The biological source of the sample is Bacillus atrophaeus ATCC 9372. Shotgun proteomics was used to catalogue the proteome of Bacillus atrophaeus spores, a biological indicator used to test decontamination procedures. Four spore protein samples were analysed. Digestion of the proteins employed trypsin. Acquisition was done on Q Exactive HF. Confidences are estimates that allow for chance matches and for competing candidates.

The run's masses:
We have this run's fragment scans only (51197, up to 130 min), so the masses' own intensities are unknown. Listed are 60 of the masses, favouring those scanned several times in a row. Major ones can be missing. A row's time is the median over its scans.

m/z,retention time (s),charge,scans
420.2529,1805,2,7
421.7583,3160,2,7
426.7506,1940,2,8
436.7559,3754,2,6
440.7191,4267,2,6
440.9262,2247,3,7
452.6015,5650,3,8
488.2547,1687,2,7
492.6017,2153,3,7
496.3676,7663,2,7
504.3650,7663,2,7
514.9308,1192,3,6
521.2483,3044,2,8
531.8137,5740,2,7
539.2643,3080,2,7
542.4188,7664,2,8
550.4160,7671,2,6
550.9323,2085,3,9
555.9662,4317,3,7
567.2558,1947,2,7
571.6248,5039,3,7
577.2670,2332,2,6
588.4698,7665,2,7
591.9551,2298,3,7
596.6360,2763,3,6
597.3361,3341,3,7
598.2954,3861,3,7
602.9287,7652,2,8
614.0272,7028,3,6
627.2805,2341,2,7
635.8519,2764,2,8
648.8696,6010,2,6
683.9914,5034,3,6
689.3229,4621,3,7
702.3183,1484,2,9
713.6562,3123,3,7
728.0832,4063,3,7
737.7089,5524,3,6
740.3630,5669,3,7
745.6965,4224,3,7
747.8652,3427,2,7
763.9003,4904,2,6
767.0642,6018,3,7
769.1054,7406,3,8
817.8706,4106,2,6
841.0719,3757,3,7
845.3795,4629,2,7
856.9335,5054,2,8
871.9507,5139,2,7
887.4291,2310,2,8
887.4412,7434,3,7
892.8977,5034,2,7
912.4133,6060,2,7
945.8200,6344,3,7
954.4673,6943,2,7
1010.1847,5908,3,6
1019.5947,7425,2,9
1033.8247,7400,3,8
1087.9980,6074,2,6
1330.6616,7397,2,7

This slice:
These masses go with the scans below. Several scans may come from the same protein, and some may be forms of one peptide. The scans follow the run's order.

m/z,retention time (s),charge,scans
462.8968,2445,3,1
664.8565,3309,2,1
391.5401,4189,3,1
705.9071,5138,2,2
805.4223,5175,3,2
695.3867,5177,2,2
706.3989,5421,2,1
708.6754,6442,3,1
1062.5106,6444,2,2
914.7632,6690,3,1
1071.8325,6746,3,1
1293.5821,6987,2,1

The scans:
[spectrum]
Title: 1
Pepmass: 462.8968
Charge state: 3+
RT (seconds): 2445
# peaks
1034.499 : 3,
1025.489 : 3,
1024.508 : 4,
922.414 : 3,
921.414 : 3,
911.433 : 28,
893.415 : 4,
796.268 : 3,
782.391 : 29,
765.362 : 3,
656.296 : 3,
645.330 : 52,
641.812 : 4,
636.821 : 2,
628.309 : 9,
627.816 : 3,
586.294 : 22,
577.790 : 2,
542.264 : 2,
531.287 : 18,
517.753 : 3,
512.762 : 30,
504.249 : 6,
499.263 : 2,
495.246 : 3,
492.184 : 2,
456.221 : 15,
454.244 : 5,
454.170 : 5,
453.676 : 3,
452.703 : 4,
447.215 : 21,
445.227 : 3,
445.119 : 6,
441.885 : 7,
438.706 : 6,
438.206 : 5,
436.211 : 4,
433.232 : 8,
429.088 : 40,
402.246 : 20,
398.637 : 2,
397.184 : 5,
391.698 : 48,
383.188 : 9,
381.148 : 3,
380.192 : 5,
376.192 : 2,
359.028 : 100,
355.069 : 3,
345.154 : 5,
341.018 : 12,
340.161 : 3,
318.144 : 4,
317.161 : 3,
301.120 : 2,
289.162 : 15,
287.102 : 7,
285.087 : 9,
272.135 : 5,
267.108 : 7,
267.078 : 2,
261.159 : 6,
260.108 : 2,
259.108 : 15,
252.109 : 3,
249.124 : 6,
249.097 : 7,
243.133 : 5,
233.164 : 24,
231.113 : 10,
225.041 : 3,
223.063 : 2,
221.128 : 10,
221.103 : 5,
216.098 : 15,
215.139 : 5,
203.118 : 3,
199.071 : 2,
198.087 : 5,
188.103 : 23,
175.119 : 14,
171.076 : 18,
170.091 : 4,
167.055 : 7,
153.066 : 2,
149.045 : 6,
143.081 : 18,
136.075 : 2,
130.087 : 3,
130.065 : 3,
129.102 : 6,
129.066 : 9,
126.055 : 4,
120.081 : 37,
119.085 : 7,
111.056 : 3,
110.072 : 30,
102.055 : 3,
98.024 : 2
Call: NTFIEHNEINR (confidence 99%)
From: Ribonuclease J (rnj, A0ABM5LVU7)
Marked peaks:
102.055	immonium E
110.072	immonium H
120.081	immonium F
175.119	y1
188.103	a2
198.087	b2-18
199.071	b2-17
215.139	IE-28 internal
216.098	b2
221.128	TF-28 internal
231.113	TF-18 internal
233.164	FI-28 internal
243.133	IE internal
249.097	EH-18 internal
249.124	TF internal
252.109	HN internal
261.159	FI internal
267.108	EH internal
272.135	y2-17
289.162	y2
345.154	b3-18
380.192	IEH internal
381.148	EHN internal
383.188	y6-17^2+
391.698	y6^2+
402.246	y3
447.215	y7-18^2+
456.221	y7^2+
504.249	y8-17^2+
512.762	y8^2+
531.287	y4
586.294	y9^2+
627.816	y10-18^2+
628.309	y5-17
636.821	y10^2+
645.330	y5
765.362	y6-17
782.391	y6
893.415	y7-18
911.433	y7
1024.508	y8

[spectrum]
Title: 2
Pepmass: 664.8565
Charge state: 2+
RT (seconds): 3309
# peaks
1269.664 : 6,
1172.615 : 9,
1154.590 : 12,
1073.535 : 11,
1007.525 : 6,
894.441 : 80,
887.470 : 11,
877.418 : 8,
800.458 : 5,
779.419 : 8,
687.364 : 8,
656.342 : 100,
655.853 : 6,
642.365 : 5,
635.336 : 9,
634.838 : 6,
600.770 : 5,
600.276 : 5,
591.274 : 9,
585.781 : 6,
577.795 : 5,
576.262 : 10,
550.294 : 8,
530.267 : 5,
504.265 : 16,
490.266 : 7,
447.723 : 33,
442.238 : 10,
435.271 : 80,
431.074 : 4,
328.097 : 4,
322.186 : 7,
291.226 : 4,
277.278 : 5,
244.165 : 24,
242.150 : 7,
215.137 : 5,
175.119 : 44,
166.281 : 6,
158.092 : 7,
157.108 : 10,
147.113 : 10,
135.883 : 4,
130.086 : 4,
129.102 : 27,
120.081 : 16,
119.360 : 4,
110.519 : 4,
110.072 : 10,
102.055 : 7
Call: RVGESIHDIFR (confidence 99%)
From: Ribonuclease J (rnj, A0ABM5LVU7)
Marked peaks:
102.055	immonium E
110.072	immonium H
120.081	immonium F
157.108	y1-18
158.092	y1-17
175.119	y1
322.186	y2
435.271	y3
442.238	b4
447.723	b8^2+
504.265	b9^2+
550.294	y4
577.795	b10^2+
642.365	b6
655.853	precursor-18^2+
656.342	precursor-17^2+
687.364	y5
779.419	b7
877.418	b8-17
887.470	y7
894.441	b8
1007.525	b9
1073.535	y9
1154.590	b10
1172.615	y10

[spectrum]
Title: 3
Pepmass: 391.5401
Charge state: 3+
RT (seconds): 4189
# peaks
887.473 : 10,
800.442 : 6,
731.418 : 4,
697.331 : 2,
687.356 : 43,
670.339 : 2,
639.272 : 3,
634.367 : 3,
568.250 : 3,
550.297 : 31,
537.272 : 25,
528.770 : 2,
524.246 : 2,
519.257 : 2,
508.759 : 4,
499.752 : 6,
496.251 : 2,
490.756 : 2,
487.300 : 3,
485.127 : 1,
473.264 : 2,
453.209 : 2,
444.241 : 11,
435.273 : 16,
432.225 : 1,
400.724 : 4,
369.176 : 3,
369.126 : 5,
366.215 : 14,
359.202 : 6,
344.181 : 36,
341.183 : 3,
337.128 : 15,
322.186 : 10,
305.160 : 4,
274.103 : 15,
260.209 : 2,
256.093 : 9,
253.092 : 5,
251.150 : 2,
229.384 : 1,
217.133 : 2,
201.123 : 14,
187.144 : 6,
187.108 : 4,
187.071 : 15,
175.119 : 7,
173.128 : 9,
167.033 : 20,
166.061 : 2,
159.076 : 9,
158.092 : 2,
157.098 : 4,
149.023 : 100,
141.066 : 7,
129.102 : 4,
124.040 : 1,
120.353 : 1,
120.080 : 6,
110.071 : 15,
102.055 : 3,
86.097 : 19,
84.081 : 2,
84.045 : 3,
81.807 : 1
Compared with scan 2, this peptide measures about 156.10 Da lighter. Shared peaks include that scan's y1, y2, y3, y4, y5 and y7. Moved by the same mass, divided by the ion's charge: scan 2's b10^2+ to 499.752 (b9^2+ here).
Call: VGESIHDIFR (confidence 99%)
From: Ribonuclease J (rnj, A0ABM5LVU7)
Marked peaks:
84.045	immonium E-18
86.097	immonium L/I
102.055	immonium E
110.071	immonium H
120.080	immonium F
129.102	a2
157.098	b2
158.092	y1-17
159.076	GE-28 internal
173.128	SI-28 internal
175.119	y1
187.071	GE internal
201.123	SI internal
251.150	IH internal
253.092	HD internal
256.093	GES-18 internal
274.103	GES internal
305.160	y2-17
322.186	y2
344.181	y5^2+
400.724	y6^2+
435.273	y3
444.241	y7^2+
453.209	SIHD internal
499.752	b9^2+
508.759	y8^2+
537.272	y9^2+
550.297	y4
687.356	y5
800.442	y6
887.473	y7

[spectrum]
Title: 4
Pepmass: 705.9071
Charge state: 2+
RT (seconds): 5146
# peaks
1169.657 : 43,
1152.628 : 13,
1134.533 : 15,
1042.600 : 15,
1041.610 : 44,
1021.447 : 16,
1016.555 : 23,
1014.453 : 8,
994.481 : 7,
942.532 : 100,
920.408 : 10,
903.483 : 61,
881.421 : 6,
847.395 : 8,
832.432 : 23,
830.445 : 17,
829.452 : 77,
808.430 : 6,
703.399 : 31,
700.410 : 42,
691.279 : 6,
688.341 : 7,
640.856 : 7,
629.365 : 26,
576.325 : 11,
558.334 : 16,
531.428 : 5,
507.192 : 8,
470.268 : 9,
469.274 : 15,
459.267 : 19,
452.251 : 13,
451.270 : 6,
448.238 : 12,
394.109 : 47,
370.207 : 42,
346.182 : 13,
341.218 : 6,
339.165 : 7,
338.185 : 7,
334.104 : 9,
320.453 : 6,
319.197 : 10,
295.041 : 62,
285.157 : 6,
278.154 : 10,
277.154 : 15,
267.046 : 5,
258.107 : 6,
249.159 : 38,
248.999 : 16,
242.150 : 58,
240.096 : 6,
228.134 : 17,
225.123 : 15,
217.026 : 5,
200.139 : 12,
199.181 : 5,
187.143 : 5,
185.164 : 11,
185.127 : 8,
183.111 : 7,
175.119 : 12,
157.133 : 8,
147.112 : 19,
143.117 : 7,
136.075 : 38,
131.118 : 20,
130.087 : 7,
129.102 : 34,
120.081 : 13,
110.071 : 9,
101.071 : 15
Call: LQQVIEAAVLNGR (confidence 99%)
From: Ribonuclease J (rnj, A0ABM5LVU7)
Marked peaks:
101.071	immonium Q
175.119	y1
200.139	QV-28 internal
225.123	b2-17
228.134	QV internal
242.150	b2
285.157	LNG internal
341.218	QVI internal
346.182	y3
370.207	b3
451.270	b4-18
452.251	b4-17
459.267	y4
469.274	b4
558.334	y5
576.325	y11-18^2+
629.365	y6
640.856	y12-17^2+
700.410	y7
829.452	y8
942.532	y9
1041.610	y10
1152.628	y11-17
1169.657	y11

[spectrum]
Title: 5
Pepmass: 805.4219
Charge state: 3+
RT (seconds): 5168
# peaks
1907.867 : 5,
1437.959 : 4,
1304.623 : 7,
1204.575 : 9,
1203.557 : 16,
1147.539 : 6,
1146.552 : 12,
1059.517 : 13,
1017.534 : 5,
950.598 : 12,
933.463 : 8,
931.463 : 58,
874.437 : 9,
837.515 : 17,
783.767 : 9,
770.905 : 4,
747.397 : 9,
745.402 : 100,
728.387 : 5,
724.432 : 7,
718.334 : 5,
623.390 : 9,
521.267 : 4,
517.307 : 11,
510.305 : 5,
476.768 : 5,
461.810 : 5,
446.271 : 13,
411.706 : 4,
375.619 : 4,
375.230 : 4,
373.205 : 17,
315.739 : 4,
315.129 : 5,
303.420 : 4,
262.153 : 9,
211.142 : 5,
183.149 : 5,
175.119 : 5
Call: IPANKVTILC(+57.02)TGSQGEPMAALSR (confidence 99%)
From: Ribonuclease J (rnj, A0ABM5LVU7)
Marked peaks:
175.119	y1
183.149	a2
211.142	b2
262.153	y2
315.129	QGE internal
373.205	y7^2+
375.230	y3
446.271	y4
510.305	PANKV internal
517.307	y5
521.267	y10-18^2+
623.390	b6
724.432	b7
728.387	y7-17
745.402	y7
770.905	b15^2+
837.515	b8
874.437	y8
931.463	y9
950.598	b9
1059.517	y10
1146.552	y11
1203.557	y12
1304.623	y13

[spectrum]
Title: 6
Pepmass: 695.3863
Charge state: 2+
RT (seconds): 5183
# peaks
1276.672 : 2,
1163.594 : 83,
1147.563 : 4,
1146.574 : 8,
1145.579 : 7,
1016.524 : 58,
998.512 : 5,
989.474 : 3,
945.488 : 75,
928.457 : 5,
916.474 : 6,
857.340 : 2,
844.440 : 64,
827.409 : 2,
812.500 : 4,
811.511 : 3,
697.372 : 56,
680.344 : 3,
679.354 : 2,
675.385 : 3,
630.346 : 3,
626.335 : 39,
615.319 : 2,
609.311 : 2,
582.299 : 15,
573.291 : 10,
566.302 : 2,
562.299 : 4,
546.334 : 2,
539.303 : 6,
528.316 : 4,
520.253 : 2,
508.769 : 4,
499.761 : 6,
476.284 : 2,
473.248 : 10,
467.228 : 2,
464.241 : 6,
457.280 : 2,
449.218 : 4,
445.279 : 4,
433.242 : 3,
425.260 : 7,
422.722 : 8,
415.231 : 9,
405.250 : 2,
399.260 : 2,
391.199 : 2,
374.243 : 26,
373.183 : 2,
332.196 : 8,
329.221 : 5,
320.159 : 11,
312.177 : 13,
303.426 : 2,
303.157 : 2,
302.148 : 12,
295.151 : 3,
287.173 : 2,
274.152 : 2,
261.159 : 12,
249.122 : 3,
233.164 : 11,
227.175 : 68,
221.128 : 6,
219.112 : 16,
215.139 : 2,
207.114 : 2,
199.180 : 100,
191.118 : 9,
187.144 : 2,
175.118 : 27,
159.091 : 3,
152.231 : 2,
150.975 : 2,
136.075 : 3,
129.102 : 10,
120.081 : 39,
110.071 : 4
Call: IIFATFASNIHR (confidence 99%)
From: Ribonuclease J (rnj, A0ABM5LVU7)
Marked peaks:
110.071	immonium H
120.081	immonium F
175.118	y1
191.118	FA-28 internal
199.180	a2
219.112	FA internal
221.128	TF-28 internal
227.175	b2
233.164	IF-28 internal
249.122	TF internal
261.159	IF internal
295.151	y2-17
302.148	FAT-18 internal
312.177	y2
320.159	FAT internal
332.196	IFA internal
374.243	b3
391.199	ATFA internal
422.722	y7^2+
425.260	y3
433.242	IFAT internal
445.279	b4
464.241	y8-18^2+
467.228	FATF internal
473.248	y8^2+
499.761	y9-18^2+
508.769	y9^2+
528.316	b5-18
539.303	y4
573.291	y10-18^2+
582.299	y10^2+
609.311	y5-17
626.335	y5
675.385	b6-18
680.344	y6-17
697.372	y6
827.409	y7-17
844.440	y7
928.457	y8-17
945.488	y8
998.512	y9-18
1016.524	y9
1145.579	y10-18
1146.574	y10-17
1163.594	y10
1276.672	y11

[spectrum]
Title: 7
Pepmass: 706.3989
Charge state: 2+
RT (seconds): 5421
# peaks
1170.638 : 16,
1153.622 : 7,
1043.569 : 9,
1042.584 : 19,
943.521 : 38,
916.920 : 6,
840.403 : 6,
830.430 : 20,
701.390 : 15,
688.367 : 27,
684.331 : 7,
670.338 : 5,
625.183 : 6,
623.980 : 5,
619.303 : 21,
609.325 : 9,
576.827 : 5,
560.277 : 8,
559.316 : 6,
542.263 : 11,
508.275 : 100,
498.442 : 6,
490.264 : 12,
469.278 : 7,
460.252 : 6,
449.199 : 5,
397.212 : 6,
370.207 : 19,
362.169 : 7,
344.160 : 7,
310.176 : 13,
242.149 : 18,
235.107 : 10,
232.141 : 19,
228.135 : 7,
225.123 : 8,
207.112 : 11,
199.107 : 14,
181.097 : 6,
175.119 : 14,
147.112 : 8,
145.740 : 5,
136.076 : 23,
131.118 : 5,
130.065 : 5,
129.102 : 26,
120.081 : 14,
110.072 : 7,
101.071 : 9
Compared with scan 4, this peptide measures about 0.98 Da heavier. Shared peaks include that scan's b2, b3, b4 and y1. Moved by the same mass: scan 4's y4 to 460.252, y5 to 559.316, y7 to 701.390, y8 to 830.430, y9 to 943.521.
Call: LQQVIEAAVLN(+0.98)GR (confidence 98%)
From: Ribonuclease J (rnj, A0ABM5LVU7)
Marked peaks:
101.071	immonium Q
175.119	y1
225.123	b2-17
232.141	y2
242.149	b2
370.207	b3
460.252	y4
469.278	b4
559.316	y5
576.827	y11-18^2+
701.390	y7
830.430	y8
943.521	y9
1042.584	y10
1153.622	y11-17
1170.638	y11

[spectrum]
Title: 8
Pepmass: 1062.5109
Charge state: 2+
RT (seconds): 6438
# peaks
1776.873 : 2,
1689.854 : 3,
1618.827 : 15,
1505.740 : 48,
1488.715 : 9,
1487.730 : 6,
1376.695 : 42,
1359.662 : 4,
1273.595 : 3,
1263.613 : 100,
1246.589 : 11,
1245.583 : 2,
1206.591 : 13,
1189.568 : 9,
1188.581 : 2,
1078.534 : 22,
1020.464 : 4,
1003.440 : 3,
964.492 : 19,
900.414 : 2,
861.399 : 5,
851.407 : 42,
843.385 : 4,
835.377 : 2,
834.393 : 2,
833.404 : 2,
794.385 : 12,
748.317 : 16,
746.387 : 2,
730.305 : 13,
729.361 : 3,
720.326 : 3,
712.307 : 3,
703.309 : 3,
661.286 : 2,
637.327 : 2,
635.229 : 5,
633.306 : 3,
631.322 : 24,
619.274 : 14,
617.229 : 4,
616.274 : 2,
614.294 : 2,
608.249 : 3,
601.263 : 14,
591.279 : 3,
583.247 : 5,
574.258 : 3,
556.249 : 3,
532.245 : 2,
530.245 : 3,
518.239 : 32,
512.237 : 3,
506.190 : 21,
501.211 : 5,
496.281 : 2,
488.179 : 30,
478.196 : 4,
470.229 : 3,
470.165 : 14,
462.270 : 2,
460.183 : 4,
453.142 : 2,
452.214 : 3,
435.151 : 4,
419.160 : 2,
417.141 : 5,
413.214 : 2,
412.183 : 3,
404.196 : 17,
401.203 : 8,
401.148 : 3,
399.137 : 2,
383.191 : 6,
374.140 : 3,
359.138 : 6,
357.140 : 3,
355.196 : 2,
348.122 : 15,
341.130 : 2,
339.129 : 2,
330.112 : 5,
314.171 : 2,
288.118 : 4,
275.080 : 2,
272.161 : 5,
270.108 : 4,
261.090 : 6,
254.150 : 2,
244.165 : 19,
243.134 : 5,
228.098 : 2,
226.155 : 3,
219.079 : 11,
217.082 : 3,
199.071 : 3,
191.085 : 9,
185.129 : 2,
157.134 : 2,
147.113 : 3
Call: SMESAIEIGQNLGYINC(+57.02)PK (confidence 99%)
From: Ribonuclease J (rnj, A0ABM5LVU7)
Marked peaks:
147.113	y1
157.134	AI-28 internal
185.129	AI internal
191.085	a2
199.071	ES-18 internal
217.082	ES internal
219.079	b2
226.155	y2-18
243.134	IE internal
244.165	y2
254.150	SAI-18 internal
261.090	ME internal
270.108	ESA-18 internal
272.161	SAI internal
275.080	NC(+57.02) internal
288.118	ESA internal
314.171	AIE internal
330.112	b3-18
348.122	b3
401.203	ESAI internal
404.196	y3
413.214	IGQN internal
417.141	b4-18
419.160	MESA internal
435.151	b4
478.196	a5
488.179	b5-18
501.211	y4-17
506.190	b5
518.239	y4
591.279	a6
601.263	b6-18
614.294	y5-17
619.274	b6
631.322	y5
720.326	a7
730.305	b7-18
748.317	b7
794.385	y6
833.404	a8
843.385	b8-18
851.407	y7
861.399	b8
900.414	b9-18
964.492	y8
1078.534	y9
1189.568	y10-17
1206.591	y10
1246.589	y11-17
1263.613	y11
1359.662	y12-17
1376.695	y12
1487.730	y13-18
1488.715	y13-17
1505.740	y13
1618.827	y14
1689.854	y15

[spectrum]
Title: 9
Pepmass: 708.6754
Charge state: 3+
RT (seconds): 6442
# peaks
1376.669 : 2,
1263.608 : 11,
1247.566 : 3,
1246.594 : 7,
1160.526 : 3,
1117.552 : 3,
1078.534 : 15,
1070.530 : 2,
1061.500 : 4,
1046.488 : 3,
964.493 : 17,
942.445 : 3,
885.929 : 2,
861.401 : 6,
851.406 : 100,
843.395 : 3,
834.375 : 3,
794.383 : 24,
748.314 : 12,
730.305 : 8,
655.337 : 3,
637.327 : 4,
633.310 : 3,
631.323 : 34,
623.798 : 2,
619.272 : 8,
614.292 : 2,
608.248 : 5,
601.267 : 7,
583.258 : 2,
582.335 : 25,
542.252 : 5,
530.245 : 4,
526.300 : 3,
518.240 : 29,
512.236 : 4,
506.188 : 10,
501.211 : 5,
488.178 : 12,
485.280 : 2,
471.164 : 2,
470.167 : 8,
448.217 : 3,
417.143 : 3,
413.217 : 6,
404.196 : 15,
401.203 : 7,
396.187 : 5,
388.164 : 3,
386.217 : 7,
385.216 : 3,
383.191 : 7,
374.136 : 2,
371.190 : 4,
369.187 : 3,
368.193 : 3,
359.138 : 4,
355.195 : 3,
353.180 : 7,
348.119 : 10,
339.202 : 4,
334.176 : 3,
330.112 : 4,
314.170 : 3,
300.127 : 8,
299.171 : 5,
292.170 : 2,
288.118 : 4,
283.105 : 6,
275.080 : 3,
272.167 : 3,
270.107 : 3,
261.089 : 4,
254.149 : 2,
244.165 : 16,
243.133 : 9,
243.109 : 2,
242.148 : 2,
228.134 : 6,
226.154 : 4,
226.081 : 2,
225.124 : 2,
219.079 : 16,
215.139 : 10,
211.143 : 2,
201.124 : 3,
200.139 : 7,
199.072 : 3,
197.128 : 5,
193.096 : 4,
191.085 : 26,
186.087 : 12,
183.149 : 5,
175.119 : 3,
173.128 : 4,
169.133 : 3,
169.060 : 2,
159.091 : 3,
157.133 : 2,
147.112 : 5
Same neutral mass as scan 8, at another charge and at about the same time. The peaks in common include scan 8's y3, y4, y5, y6, y7, y8, y9 and y11.
Call: SMESAIEIGQNLGYINC(+57.02)PK (confidence 99%)
From: Ribonuclease J (rnj, A0ABM5LVU7)
Marked peaks:
147.112	y1
186.087	GQ internal
191.085	a2
200.139	NL-28 internal
215.139	IE-28 internal
219.079	b2
225.124	IE-18 internal
226.154	y2-18
228.134	NL internal
243.109	QN internal
243.133	IE internal
244.165	y2
261.089	ME internal
270.107	ESA-18 internal
275.080	NC(+57.02) internal
288.118	ESA internal
299.171	IGQ internal
300.127	GQN internal
314.170	AIE internal
330.112	b3-18
334.176	LGY internal
348.119	b3
388.164	INC(+57.02) internal
401.203	ESAI internal
404.196	y3
413.217	IGQN internal
417.143	b4-18
448.217	NLGY internal
488.178	b5-18
501.211	y4-17
506.188	b5
518.240	y4
601.267	b6-18
614.292	y5-17
619.272	b6
623.798	y11-17^2+
631.323	y5
730.305	b7-18
748.314	b7
794.383	y6
834.375	y7-17
843.395	b8-18
851.406	y7
861.401	b8
964.493	y8
1046.488	b10
1061.500	y9-17
1078.534	y9
1160.526	b11
1246.594	y11-17
1263.608	y11

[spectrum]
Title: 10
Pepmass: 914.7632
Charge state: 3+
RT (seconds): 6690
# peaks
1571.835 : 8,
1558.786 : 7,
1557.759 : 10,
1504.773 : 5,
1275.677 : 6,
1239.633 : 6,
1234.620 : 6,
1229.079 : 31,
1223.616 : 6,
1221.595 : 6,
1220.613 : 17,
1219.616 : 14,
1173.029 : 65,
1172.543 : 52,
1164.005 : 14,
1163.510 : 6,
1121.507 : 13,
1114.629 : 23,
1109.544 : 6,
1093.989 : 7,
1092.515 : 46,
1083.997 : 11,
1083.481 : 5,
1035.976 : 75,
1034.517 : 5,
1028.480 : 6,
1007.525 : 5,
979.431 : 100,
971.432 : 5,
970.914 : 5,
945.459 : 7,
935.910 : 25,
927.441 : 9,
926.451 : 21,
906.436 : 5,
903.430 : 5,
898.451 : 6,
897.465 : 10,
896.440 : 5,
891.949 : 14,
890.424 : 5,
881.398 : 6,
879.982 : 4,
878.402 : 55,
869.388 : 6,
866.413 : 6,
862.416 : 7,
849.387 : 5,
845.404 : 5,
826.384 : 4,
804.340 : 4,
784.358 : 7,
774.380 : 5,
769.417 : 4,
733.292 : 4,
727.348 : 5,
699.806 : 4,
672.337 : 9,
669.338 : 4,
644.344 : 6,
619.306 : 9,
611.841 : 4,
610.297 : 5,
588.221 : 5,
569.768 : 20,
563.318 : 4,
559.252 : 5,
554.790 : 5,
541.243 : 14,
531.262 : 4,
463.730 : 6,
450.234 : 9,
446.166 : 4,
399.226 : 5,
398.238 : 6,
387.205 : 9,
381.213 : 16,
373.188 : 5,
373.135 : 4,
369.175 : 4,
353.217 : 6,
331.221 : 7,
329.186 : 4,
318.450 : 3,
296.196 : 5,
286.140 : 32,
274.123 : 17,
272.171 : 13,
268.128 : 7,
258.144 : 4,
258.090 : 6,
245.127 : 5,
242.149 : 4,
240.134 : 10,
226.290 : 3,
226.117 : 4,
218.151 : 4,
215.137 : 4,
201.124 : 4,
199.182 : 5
Call: EGVLC(+57.02)LLSDSTNSEVPDFTMSERR (confidence 99%)
From: Ribonuclease J (rnj, A0ABM5LVU7)
Marked peaks:
201.124	LS internal
258.144	a3
268.128	b3-18
274.123	LC(+57.02) internal
286.140	b3
331.221	y2
373.188	VLC(+57.02) internal
381.213	b4-18
387.205	LC(+57.02)L internal
399.226	b4
463.730	y7^2+
531.262	a5
541.243	b5-18
559.252	b5
569.768	y9^2+
610.297	y10-18^2+
619.306	y10^2+
644.344	a6
672.337	b6
727.348	y12^2+
784.358	y13^2+
826.384	y14-17^2+
869.388	y15-18^2+
878.402	y15^2+
926.451	y7
935.910	y16^2+
970.914	y17-17^2+
979.431	y17^2+
1035.976	y18^2+
1083.997	y19-17^2+
1092.515	y19^2+
1121.507	y9-17
1163.510	y20-18^2+
1164.005	y20-17^2+
1172.543	y20^2+
1229.079	y21^2+

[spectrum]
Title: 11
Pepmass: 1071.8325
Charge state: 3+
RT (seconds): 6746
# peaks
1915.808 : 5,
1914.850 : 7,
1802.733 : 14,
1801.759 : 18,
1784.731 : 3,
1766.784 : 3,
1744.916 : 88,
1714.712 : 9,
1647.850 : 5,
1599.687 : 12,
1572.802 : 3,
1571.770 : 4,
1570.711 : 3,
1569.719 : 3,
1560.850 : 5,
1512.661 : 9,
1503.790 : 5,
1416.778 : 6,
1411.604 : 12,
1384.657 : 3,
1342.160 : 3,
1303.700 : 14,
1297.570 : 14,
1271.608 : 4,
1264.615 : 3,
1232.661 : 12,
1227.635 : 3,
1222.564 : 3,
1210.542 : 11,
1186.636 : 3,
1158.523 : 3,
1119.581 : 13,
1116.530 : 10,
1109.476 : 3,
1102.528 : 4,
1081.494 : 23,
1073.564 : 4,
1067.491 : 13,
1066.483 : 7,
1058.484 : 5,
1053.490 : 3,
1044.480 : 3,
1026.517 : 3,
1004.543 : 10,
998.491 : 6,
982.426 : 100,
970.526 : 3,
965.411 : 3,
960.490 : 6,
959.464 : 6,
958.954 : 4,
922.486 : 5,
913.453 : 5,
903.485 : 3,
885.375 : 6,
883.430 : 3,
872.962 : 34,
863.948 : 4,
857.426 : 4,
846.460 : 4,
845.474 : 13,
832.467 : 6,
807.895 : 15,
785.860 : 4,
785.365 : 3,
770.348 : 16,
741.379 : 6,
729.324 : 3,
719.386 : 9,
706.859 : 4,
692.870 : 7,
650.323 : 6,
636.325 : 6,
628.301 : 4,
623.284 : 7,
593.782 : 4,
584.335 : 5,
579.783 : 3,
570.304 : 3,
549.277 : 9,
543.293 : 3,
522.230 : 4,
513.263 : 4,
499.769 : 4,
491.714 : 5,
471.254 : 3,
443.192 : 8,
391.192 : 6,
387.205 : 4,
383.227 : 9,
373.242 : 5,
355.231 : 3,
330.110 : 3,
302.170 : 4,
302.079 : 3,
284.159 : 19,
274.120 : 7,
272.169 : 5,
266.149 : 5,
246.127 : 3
Call: M(+15.99)AE(-18.01)IGKEGVLC(+57.02)LLSDSTNSEVPDFTMSER (confidence 85%); something unlisted (confidence 15%)
From: Ribonuclease J (rnj, A0ABM5LVU7)
Marked peaks:
246.127	LC(+57.02)-28 internal
274.120	LC(+57.02) internal
330.110	b3
387.205	LC(+57.02)L internal
391.192	y3
443.192	b4
491.714	y8^2+
522.230	y4
593.782	b11^2+
623.284	y5
628.301	b6
650.323	b12^2+
706.859	b13^2+
741.379	b14-18^2+
770.348	y6
807.895	b15^2+
885.375	y7
913.453	b9
958.954	b18^2+
959.464	b18^2+ iso1
965.411	y8-17
982.426	y8
1026.517	b10
1058.484	b20-17^2+
1081.494	y9
1116.530	b21^2+
1210.542	y10
1222.564	b23^2+
1297.570	y11
1411.604	y12
1512.661	y13
1599.687	y14
1714.712	y15
1784.731	y16-17
1801.759	y16
1914.850	y17

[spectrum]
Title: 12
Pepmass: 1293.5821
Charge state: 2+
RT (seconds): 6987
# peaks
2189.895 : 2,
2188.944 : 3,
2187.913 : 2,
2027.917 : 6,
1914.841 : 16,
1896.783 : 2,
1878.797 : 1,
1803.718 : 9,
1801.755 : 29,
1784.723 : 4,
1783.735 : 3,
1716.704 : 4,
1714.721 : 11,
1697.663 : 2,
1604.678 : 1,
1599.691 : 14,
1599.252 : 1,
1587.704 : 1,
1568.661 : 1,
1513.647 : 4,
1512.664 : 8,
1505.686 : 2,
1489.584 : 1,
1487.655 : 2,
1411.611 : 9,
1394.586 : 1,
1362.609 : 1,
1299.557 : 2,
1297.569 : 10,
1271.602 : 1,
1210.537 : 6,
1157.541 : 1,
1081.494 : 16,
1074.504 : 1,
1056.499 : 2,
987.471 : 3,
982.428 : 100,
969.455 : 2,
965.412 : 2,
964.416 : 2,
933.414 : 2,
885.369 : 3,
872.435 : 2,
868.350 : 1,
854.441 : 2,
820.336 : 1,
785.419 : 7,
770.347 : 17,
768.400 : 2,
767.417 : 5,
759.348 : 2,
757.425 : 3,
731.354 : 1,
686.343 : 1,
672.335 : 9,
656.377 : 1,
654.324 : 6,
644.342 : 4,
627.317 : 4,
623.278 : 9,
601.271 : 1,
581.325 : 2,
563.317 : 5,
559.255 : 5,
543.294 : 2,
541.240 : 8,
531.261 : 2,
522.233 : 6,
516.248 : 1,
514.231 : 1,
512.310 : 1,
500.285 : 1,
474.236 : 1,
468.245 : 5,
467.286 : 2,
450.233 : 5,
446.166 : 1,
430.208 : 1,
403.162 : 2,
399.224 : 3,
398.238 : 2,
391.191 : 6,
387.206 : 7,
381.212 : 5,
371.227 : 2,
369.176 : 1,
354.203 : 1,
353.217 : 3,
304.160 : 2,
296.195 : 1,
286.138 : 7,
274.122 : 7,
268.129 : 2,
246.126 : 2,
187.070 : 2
Compared with scan 10, this peptide measures about 156.12 Da lighter. The peaks in common include scan 10's b3, b4, b5 and b6. Shifted by that mass: that scan's y7 to 770.347 (y6 here).
Call: EGVLC(+57.02)LLSDSTNSEVPDFTMSER (confidence 90%)
From: Ribonuclease J (rnj, A0ABM5LVU7)
Marked peaks:
187.070	b2
246.126	LC(+57.02)-28 internal
268.129	b3-18
274.122	LC(+57.02) internal
286.138	b3
304.160	y2
371.227	a4
381.212	b4-18
387.206	LC(+57.02)L internal
391.191	y3
399.224	b4
430.208	GVLC(+57.02) internal
474.236	C(+57.02)LLS internal
500.285	LC(+57.02)LL internal
522.233	y4
531.261	a5
541.240	b5-18
559.255	b5
623.278	y5
644.342	a6
654.324	b6-18
672.335	b6
757.425	a7
767.417	b7-18
770.347	y6
785.419	b7
854.441	b8-18
868.350	y7-17
885.369	y7
964.416	y8-18
965.412	y8-17
969.455	b9-18
982.428	y8
987.471	b9
1056.499	b10-18
1074.504	b10
1081.494	y9
1157.541	b11-18
1210.537	y10
1271.602	b12-18
1297.569	y11
1394.586	y12-17
1411.611	y12
1487.655	b14-18
1505.686	b14
1512.664	y13
1587.704	b15-17
1599.691	y14
1714.721	y15
1783.735	y16-18
1784.723	y16-17
1801.755	y16
1914.841	y17
2027.917	y18

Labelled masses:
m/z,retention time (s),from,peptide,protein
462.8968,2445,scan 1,NTFIEHNEINR,rnj
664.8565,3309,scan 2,RVGESIHDIFR,rnj
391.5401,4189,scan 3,VGESIHDIFR,rnj
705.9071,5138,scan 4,LQQVIEAAVLNGR,rnj
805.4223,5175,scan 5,IPANKVTILC(+57.02)TGSQGEPMAALSR,rnj
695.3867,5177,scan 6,IIFATFASNIHR,rnj
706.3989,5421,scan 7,LQQVIEAAVLN(+0.98)GR,rnj
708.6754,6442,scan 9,SMESAIEIGQNLGYINC(+57.02)PK,rnj
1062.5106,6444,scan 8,SMESAIEIGQNLGYINC(+57.02)PK,rnj
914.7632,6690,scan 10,EGVLC(+57.02)LLSDSTNSEVPDFTMSERR,rnj
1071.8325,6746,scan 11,M(+15.99)AE(-18.01)IGKEGVLC(+57.02)LLSDSTNSEVPDFTMSER,rnj
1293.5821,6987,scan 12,EGVLC(+57.02)LLSDSTNSEVPDFTMSER,rnj

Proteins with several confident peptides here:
- Scans 1, 2, 3, 4, 5, 6, 7, 8, 9, 10, 11 and 12: 10 peptides of Ribonuclease J (rnj, A0ABM5LVU7). These scans cover residues 181-220, 226-250 and 258-310 of its 555 residues.